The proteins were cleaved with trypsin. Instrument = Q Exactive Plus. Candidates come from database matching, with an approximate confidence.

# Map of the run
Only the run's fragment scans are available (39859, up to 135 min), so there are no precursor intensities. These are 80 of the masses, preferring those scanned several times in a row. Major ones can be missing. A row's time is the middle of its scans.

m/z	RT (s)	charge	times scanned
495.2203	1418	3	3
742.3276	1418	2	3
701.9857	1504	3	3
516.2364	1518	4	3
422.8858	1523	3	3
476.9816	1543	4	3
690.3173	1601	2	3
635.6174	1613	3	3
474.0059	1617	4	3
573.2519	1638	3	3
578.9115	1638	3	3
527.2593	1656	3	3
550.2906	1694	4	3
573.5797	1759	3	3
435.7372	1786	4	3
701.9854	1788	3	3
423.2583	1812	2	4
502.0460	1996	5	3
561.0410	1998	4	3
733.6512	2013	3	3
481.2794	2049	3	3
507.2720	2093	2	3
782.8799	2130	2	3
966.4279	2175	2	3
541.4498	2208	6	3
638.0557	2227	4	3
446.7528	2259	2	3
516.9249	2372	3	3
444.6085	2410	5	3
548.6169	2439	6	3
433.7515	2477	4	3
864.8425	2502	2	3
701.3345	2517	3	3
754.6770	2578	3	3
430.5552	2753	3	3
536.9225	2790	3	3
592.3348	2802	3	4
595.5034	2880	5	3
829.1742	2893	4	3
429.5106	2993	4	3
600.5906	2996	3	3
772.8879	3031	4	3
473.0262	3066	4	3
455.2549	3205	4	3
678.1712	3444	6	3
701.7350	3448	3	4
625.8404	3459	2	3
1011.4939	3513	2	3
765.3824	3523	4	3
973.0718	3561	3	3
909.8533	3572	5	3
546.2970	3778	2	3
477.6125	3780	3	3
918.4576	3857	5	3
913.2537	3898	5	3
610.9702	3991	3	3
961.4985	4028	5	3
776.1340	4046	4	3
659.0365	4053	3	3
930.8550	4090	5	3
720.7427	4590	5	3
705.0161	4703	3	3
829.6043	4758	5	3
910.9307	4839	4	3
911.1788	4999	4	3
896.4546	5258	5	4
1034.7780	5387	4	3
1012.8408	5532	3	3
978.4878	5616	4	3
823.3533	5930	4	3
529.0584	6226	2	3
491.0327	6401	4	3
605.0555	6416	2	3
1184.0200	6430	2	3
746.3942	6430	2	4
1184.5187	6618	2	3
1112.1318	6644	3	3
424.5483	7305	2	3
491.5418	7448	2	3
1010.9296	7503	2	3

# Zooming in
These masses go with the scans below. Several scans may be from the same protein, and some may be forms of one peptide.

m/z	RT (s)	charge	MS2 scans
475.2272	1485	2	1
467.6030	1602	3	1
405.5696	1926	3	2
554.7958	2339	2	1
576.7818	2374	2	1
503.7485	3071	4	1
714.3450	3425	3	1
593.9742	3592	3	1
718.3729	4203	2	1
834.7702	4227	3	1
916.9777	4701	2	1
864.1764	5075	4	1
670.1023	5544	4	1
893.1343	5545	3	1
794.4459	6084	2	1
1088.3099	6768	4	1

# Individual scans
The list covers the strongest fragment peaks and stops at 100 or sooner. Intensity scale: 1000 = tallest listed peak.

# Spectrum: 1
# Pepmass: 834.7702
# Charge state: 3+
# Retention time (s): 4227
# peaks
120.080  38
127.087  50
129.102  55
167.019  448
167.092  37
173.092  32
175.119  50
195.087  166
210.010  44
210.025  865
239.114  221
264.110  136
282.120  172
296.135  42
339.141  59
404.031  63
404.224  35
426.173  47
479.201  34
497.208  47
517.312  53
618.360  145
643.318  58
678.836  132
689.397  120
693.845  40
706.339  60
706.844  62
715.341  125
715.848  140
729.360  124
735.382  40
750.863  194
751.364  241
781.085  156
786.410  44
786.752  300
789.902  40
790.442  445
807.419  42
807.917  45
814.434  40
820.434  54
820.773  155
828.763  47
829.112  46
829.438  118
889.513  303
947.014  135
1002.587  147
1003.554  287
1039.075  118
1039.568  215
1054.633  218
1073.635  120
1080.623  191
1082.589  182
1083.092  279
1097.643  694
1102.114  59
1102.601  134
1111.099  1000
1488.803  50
Interpreted peaks: 120.080 imm F; 167.092 internal HG-CO; 173.092 internal TA; 175.119 y1; 195.087 internal HG; 264.110 b2-H2O; 282.120 b2; 339.141 b3; 404.224 y4; 426.173 b4; 479.201 b5-H2O; 497.208 b5; 517.312 y5; 618.360 y6; 689.397 y7; 706.339 b13-H2O²⁺; 706.844 b13-H2O²⁺ 13C; 715.341 b13²⁺; 715.848 b13²⁺ 13C; 750.863 b14²⁺; 751.364 b14²⁺ 13C; 786.752 y23³⁺; 790.442 y8; 814.434 y16-NH3²⁺; 828.763 parent-H2O³⁺; 889.513 y9; 947.014 y18²⁺; 1002.587 y10; 1003.554 y19²⁺; 1039.075 y20²⁺; 1073.635 y11; 1082.589 y21²⁺; 1083.092 y21²⁺ 13C; 1111.099 y22²⁺; 1488.803 y15
Candidates, best first:
* (carb)-THGSALFTRGETQALVTATLGTAR 85%
* anything else 15%

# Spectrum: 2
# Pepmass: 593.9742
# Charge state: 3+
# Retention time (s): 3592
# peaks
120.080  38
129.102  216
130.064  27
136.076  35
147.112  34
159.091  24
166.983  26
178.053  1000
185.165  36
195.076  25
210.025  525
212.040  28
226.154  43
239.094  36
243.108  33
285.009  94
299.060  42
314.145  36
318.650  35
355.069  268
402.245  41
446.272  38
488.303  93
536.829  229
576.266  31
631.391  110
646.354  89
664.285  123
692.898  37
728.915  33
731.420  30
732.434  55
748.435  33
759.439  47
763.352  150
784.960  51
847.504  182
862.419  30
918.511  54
Interpreted peaks: 136.076 imm Y; 159.091 imm W; 402.245 y8²⁺; 446.272 y4; 631.391 y6; 664.285 b4; 732.434 y7; 763.352 b5; 862.419 b6; 918.511 y9
Candidates, best first:
* (carb)-RDWYVVDATGKTLGR 80%
* anything else 20%

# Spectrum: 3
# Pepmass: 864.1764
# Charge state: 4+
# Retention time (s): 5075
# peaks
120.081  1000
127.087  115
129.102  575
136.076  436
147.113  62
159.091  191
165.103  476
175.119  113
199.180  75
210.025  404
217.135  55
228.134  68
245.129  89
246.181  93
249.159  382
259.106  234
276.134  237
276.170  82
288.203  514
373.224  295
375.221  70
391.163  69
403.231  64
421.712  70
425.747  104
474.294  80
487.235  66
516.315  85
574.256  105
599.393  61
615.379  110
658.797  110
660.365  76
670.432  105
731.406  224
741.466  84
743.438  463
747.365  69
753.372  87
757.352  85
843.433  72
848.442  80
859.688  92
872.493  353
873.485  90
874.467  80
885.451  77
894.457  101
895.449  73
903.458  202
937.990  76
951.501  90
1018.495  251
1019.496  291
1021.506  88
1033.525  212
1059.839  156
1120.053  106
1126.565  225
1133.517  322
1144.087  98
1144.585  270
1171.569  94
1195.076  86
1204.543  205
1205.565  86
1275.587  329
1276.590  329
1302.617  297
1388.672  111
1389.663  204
Interpreted peaks: 120.081 imm F; 129.102 y1-H2O; 136.076 imm Y; 147.113 y1; 159.091 imm W; 246.181 y2; 259.106 b2-NH3; 276.134 b2; 391.163 b3; 474.294 y4; 574.256 b9²⁺; 658.797 b11-NH3²⁺; 660.365 y5; 731.406 y6; 885.451 y8-H2O; 903.458 y8; 1018.495 y9; 1019.496 y9 13C; 1021.506 y27³⁺; 1059.839 y28³⁺; 1133.517 y10; 1144.585 y21-H2O²⁺; 1204.543 y11; 1275.587 y12; 1276.590 y12 13C
Candidates, best first:
* FQDEEVQRDVSIMPYKIVAADN(deam)GDAWLDVK via the M+1 peak 90%

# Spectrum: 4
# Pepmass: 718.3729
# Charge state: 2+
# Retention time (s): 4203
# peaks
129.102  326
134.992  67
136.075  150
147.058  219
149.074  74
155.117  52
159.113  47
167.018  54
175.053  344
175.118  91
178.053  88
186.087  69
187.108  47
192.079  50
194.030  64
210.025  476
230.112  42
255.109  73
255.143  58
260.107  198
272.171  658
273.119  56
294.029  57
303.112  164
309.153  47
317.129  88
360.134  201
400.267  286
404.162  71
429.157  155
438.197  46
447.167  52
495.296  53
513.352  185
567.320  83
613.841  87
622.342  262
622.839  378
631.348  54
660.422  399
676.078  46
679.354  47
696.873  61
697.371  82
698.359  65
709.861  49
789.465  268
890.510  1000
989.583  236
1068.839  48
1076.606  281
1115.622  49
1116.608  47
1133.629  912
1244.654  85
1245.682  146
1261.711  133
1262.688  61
Interpreted peaks: 147.058 a1; 159.113 internal SV-CO; 175.053 b1; 175.118 y1; 186.087 internal QG; 187.108 internal SV; 255.109 internal QGS-H2O; 255.143 y2-NH3; 272.171 y2; 273.119 internal QGS; 303.112 b2; 360.134 b3; 400.267 y3; 429.157 b4-H2O; 447.167 b4; 495.296 y8²⁺; 513.352 y4; 567.320 y10²⁺; 622.342 y11-H2O²⁺; 622.839 y11-NH3²⁺; 631.348 y11²⁺; 660.422 y5; 709.861 parent-NH3²⁺; 789.465 y6; 890.510 y7; 989.583 y8; 1076.606 y9; 1115.622 y10-H2O; 1116.608 y10-NH3; 1133.629 y10; 1244.654 y11-NH3; 1261.711 y11
Candidates, best first:
* (carb)-MQGSVTEFLKPR 90%

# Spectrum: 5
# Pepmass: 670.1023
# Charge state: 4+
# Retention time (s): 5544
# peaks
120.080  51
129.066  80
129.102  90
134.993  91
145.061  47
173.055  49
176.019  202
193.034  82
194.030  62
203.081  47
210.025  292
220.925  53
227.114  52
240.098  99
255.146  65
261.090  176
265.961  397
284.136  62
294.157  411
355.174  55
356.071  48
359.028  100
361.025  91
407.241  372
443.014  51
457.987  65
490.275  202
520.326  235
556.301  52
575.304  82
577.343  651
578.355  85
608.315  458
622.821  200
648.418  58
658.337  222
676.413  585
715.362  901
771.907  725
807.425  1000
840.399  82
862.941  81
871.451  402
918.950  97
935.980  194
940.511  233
Interpreted peaks: 120.080 imm F; 129.102 a1; 145.061 internal GD-CO; 173.055 internal GD; 255.146 y2-NH3; 261.090 internal ME; 294.157 b2; 407.241 b3; 490.275 y4; 520.326 b4; 577.343 b5; 622.821 y11²⁺; 648.418 a6; 658.337 y12²⁺; 676.413 b6; 715.362 y13²⁺; 771.907 y14²⁺; 807.425 y15²⁺; 862.941 y16-NH3²⁺; 871.451 y16²⁺; 935.980 y17²⁺
Candidates, best first:
* (carb)-LHILGVMEQAINAPRGDISEFAPR 90%

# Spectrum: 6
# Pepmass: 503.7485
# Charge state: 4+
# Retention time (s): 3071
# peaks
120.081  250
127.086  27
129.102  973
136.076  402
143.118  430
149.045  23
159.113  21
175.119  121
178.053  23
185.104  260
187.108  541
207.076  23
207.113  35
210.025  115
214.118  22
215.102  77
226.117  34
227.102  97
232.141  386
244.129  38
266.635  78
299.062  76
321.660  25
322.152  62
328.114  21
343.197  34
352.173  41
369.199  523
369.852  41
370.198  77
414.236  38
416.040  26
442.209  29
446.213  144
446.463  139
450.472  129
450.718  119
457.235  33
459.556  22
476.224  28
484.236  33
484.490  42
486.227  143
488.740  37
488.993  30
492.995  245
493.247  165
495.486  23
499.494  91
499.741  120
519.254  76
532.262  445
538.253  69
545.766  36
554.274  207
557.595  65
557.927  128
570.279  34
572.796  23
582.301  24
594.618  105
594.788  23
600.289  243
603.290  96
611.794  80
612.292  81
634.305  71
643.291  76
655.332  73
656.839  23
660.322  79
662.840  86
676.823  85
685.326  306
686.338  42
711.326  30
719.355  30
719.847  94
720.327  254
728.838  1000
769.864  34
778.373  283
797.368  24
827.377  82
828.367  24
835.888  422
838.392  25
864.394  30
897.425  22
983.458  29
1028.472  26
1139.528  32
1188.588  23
Interpreted peaks: 120.081 imm F; 136.076 imm Y; 159.113 internal VS-CO; 175.119 y1; 185.104 y3²⁺; 187.108 internal VS; 214.118 b2; 215.102 internal DV; 232.141 y2; 244.129 internal KD; 266.635 y4²⁺; 322.152 y5-NH3²⁺; 343.197 internal KDV; 352.173 y3-NH3; 369.199 y3; 369.852 y9³⁺; 450.472 y15⁴⁺; 450.718 y15⁴⁺ 13C; 457.235 b4; 476.224 y8²⁺; 486.227 y12³⁺; 499.494 parent-NH3⁴⁺; 499.741 parent-NH3⁴⁺ 13C; 519.254 y13³⁺; 532.262 y4; 545.766 y9-NH3²⁺; 554.274 y9²⁺; 557.595 y14³⁺; 557.927 y14³⁺ 13C; 594.788 b11-NH3²⁺; 600.289 y15³⁺; 603.290 b11²⁺; 611.794 y10²⁺; 612.292 y10²⁺ 13C; 643.291 y5-NH3; 660.322 y5; 676.823 b12²⁺; 685.326 y11²⁺; 720.327 y12-NH3²⁺; 728.838 y12²⁺; 769.864 y13-NH3²⁺; 778.373 y13²⁺; 827.377 y14-NH3²⁺; 835.888 y14²⁺
Candidates, best first:
* (carb)-GIKDVSFDRSGFQYHGR 85%
* anything else 15%

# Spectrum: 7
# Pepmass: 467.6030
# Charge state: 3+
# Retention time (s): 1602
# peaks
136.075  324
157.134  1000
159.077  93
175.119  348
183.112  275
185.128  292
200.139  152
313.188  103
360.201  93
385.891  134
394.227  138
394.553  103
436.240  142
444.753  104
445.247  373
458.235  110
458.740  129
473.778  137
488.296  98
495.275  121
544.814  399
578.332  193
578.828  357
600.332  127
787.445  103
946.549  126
Interpreted peaks: 157.134 a2; 159.077 internal TG; 175.119 y1; 185.128 b2; 200.139 internal KA; 313.188 b3; 360.201 y3; 394.227 y7²⁺; 436.240 y8-NH3²⁺; 444.753 y8²⁺; 488.296 y4; 495.275 y9²⁺; 544.814 y10²⁺; 600.332 y11-NH3²⁺; 787.445 y7
Candidates, best first:
* AIQVTTGAK(carb)KANR 80%
* anything else 20%

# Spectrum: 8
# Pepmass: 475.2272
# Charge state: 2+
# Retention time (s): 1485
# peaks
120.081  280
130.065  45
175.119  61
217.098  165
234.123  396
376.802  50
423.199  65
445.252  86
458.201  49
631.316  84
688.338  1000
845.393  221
Interpreted peaks: 120.081 imm F; 175.119 y1; 234.123 a2; 445.252 y4; 631.316 y6; 688.338 y7
Candidates, best first:
* NFGGEQAAR 90%

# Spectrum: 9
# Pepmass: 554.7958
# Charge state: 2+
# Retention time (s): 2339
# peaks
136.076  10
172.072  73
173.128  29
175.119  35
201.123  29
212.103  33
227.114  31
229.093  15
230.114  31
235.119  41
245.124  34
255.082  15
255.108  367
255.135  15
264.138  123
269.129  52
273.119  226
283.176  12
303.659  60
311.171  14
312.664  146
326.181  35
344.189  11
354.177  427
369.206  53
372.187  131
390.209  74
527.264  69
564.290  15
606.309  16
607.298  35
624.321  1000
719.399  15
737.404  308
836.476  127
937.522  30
Interpreted peaks: 172.072 b2; 173.128 internal TV-CO; 175.119 y1; 201.123 internal TV; 235.119 internal PH; 245.124 a3; 255.108 b3-H2O; 255.135 y5-H2O²⁺; 264.138 y5²⁺; 273.119 b3; 303.659 y6-H2O²⁺; 312.664 y6²⁺; 354.177 b4-H2O; 369.206 y7²⁺; 372.187 b4; 390.209 y4; 527.264 y5; 606.309 y6-H2O; 607.298 y6-NH3; 624.321 y6; 719.399 y7-H2O; 737.404 y7; 836.476 y8; 937.522 y9
Candidates, best first:
* (carb)-GATVLPHGTGR 90%

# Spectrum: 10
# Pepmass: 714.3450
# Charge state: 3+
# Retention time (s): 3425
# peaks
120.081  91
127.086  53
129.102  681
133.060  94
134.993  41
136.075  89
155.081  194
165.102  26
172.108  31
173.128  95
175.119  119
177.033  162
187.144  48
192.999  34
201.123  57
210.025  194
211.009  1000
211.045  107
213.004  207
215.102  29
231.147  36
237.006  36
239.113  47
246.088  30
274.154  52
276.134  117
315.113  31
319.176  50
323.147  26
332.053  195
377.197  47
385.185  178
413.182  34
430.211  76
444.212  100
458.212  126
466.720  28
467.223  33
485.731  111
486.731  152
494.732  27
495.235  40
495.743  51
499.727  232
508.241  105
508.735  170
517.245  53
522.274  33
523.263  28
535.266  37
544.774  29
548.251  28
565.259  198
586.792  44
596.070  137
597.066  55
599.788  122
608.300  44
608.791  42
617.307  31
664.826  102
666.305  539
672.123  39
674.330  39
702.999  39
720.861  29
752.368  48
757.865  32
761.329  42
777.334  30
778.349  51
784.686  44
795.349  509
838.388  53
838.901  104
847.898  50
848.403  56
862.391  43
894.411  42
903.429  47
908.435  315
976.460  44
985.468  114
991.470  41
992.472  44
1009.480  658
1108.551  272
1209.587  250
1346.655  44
Interpreted peaks: 120.081 imm F; 136.075 imm Y; 172.108 b1; 173.128 internal TV-CO; 175.119 y1; 201.123 internal TV; 239.113 internal HT; 276.134 internal FQ; 319.176 b2; 323.147 internal GQH; 377.197 y3; 430.211 b3-NH3; 458.212 b7-NH3²⁺; 466.720 b7²⁺; 508.241 y4; 508.735 b8-NH3²⁺; 517.245 b8²⁺; 565.259 y5; 608.300 b10-H2O²⁺; 608.791 b10-NH3²⁺; 617.307 b10²⁺; 664.826 y12-H2O²⁺; 666.305 y6; 757.865 y14-NH3²⁺; 777.334 y7-H2O; 778.349 b6-NH3; 795.349 y7; 838.901 y15-H2O²⁺; 847.898 y15²⁺; 848.403 y15²⁺ 13C; 903.429 y16-NH3²⁺; 908.435 y8; 976.460 y17-H2O²⁺; 985.468 y17²⁺; 991.470 y9-H2O; 992.472 y9-H2O 13C; 1009.480 y9; 1108.551 y10; 1209.587 y11; 1346.655 y12
Candidates, best first:
* (carb)-KFQYGQHTVTLETGMMAR 70%
* K(carb)FQYGQHTVTLETGMMAR 20%
The fragments leave the site open.

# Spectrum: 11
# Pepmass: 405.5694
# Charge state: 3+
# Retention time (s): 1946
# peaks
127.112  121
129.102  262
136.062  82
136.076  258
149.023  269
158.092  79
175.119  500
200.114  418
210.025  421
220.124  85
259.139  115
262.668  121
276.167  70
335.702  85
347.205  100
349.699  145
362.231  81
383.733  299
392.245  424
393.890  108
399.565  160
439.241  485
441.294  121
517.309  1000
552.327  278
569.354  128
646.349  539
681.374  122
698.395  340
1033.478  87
Interpreted peaks: 158.092 y1-NH3; 175.119 y1; 200.114 b1; 259.139 y2-NH3; 276.167 y2; 347.205 y3; 349.699 b5²⁺; 399.565 parent-H2O³⁺; 441.294 b3; 517.309 y5; 552.327 b4-NH3; 569.354 b4; 646.349 y6; 681.374 b5-NH3; 698.395 b5
Candidates, best first:
* (carb)-RKLQELGATR 75%
* RK(carb)LQELGATR 10%
The fragments leave the site open.

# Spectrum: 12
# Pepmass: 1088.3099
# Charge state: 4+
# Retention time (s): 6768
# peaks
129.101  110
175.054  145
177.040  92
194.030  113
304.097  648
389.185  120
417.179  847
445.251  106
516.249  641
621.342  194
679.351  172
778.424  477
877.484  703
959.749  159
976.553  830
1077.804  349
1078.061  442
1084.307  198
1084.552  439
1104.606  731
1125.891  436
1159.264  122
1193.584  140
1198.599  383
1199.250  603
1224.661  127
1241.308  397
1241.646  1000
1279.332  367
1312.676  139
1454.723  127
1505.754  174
Interpreted peaks: 175.054 b1; 304.097 b2; 389.185 a3; 417.179 b3; 445.251 y5; 516.249 b4; 621.342 y12²⁺; 679.351 y7; 778.424 y8; 877.484 y9; 976.553 y10; 1084.552 y20-H2O²⁺; 1104.606 y11; 1198.599 y34³⁺; 1224.661 y12-NH3; 1241.308 y35³⁺; 1241.646 y35³⁺ 13C; 1505.754 b27²⁺
Candidates, best first:
* (carb)-MELVLKDAQSALTVSETTFGRDFNEALVHQVVVAYAAGAR 40%
* anything else 60%

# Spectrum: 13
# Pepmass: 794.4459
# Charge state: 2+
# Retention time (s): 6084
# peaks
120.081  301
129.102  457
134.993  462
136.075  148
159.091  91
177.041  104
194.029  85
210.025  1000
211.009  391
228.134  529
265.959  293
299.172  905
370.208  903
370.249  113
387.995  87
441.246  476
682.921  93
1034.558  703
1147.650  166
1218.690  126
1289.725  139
Interpreted peaks: 120.081 imm F; 129.102 y1-H2O; 228.134 b2; 299.172 b3; 370.208 b4; 441.246 b5; 1034.558 y9; 1147.650 y10; 1218.690 y11; 1289.725 y12
Candidates, best first:
* (carb)-ALAAALGQIEKQFGK 35%
* anything else 65%

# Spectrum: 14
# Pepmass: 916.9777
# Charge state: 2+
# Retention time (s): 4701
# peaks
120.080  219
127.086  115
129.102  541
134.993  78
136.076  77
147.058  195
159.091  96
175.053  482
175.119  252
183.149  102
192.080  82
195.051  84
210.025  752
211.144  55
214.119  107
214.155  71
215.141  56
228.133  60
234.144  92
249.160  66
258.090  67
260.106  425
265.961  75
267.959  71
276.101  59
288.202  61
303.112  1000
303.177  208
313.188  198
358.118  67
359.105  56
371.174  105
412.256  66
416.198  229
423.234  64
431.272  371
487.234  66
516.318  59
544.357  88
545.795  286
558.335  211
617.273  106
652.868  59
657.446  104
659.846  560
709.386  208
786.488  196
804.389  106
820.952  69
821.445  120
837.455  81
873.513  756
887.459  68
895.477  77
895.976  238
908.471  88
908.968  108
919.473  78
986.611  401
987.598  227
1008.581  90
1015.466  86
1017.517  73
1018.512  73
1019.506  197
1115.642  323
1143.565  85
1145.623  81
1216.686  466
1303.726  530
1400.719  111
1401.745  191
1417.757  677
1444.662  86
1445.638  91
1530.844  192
Interpreted peaks: 147.058 a1; 175.053 b1; 175.119 y1; 228.133 internal LN; 303.112 b2; 303.177 y2; 416.198 b3; 431.272 y3; 544.357 y4; 617.273 b5; 657.446 y5; 709.386 y12²⁺; 786.488 y6; 820.952 y14-H2O²⁺; 821.445 y14-NH3²⁺; 873.513 y7; 908.471 parent-NH3²⁺; 908.968 parent-NH3²⁺ 13C; 986.611 y8; 1115.642 y9; 1216.686 y10; 1303.726 y11; 1400.719 y12-NH3; 1417.757 y12; 1530.844 y13
Candidates, best first:
* (carb)-MQLNSTEISELIKQR 90%

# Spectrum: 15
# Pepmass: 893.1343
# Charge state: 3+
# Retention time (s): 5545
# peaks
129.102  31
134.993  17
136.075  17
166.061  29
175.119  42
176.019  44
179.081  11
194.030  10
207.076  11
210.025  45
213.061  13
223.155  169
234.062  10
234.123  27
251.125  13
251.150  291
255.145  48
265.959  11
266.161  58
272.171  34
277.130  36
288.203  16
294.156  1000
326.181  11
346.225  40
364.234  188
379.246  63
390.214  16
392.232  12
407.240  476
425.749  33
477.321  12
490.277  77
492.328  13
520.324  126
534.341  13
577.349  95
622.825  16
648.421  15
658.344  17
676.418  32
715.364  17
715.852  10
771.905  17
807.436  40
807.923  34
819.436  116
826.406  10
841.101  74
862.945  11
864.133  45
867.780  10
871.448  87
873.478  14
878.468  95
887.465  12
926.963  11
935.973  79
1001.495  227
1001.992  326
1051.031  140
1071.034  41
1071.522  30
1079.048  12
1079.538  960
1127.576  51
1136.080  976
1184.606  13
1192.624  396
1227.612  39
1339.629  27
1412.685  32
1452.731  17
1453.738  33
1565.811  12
Same neutral mass as scan 5, in a different charge state and at about the same time. Shared peaks include scan 5's b6, y4, y11²⁺, y12²⁺, y13²⁺, y14²⁺, y16²⁺ and y17²⁺.
Interpreted peaks: 129.102 a1; 175.119 y1; 223.155 internal HI-CO; 251.150 internal HI; 255.145 y2-NH3; 266.161 a2; 272.171 y2; 294.156 b2; 326.181 y3-NH3; 364.234 internal HIL; 379.246 a3; 407.240 b3; 490.277 y4; 492.328 a4; 520.324 b4; 577.349 b5; 622.825 y11²⁺; 648.421 a6; 658.344 y12²⁺; 676.418 b6; 715.364 y13²⁺; 771.905 y14²⁺; 819.436 y7; 841.101 y23³⁺; 862.945 y16-NH3²⁺; 871.448 y16²⁺; 887.465 parent-NH3³⁺; 926.963 y17-H2O²⁺; 935.973 y17²⁺; 1001.495 y18²⁺; 1001.992 y18²⁺ 13C; 1051.031 y19²⁺; 1071.034 y20-NH3²⁺; 1079.538 y20²⁺; 1127.576 y21-NH3²⁺; 1136.080 y21²⁺; 1192.624 y22²⁺; 1227.612 y11-NH3; 1412.685 y13-NH3
Candidates, best first:
* (carb)-LHILGVMEQAINAPRGDISEFAPR 80%
* anything else 20%

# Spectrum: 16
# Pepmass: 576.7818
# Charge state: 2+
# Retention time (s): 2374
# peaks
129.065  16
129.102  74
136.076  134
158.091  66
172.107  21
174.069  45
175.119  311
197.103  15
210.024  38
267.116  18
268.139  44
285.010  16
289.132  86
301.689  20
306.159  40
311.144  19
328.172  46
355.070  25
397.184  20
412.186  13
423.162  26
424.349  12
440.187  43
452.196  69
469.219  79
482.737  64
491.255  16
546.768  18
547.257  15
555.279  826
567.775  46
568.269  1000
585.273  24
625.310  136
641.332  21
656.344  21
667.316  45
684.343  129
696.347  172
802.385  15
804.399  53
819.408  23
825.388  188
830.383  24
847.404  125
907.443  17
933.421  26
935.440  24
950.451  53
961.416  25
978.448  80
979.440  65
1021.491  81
Interpreted peaks: 129.065 internal AG; 136.076 imm Y; 158.091 y1-NH3; 175.119 y1; 289.132 y2-NH3; 306.159 y2; 311.144 b3-NH3; 328.172 b3; 440.187 b4-NH3; 452.196 y3-NH3; 469.219 y3; 482.737 y8-NH3²⁺; 491.255 y8²⁺; 567.775 parent-H2O²⁺; 568.269 parent-NH3²⁺; 585.273 b6; 625.310 y5; 656.344 a7; 667.316 b7-NH3; 684.343 b7; 696.347 y6; 819.408 a8; 825.388 y7; 830.383 b8-NH3; 847.404 b8; 950.451 a9; 961.416 b9-NH3; 978.448 b9; 1021.491 y9-NH3
Candidates, best first:
* (carb)-AGREAGVYMR 90%

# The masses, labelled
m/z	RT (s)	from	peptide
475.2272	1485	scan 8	NFGGEQAAR
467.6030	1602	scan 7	AIQVTTGAK(carb)KANR (uncertain)
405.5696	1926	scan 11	(carb)-RKLQELGATR (site uncertain)
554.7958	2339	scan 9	(carb)-GATVLPHGTGR
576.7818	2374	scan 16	(carb)-AGREAGVYMR
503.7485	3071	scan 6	(carb)-GIKDVSFDRSGFQYHGR
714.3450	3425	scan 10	(carb)-KFQYGQHTVTLETGMMAR (site uncertain)
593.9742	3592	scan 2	(carb)-RDWYVVDATGKTLGR (uncertain)
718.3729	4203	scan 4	(carb)-MQGSVTEFLKPR
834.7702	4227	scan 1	(carb)-THGSALFTRGETQALVTATLGTAR
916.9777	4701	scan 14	(carb)-MQLNSTEISELIKQR
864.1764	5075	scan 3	FQDEEVQRDVSIMPYKIVAADN(deam)GDAWLDVK via the M+1 peak
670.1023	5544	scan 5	(carb)-LHILGVMEQAINAPRGDISEFAPR
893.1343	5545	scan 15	(carb)-LHILGVMEQAINAPRGDISEFAPR (uncertain)
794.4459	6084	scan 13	(carb)-ALAAALGQIEKQFGK (only a guess)
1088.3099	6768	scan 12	(carb)-MELVLKDAQSALTVSETTFGRDFNEALVHQVVVAYAAGAR (only a guess)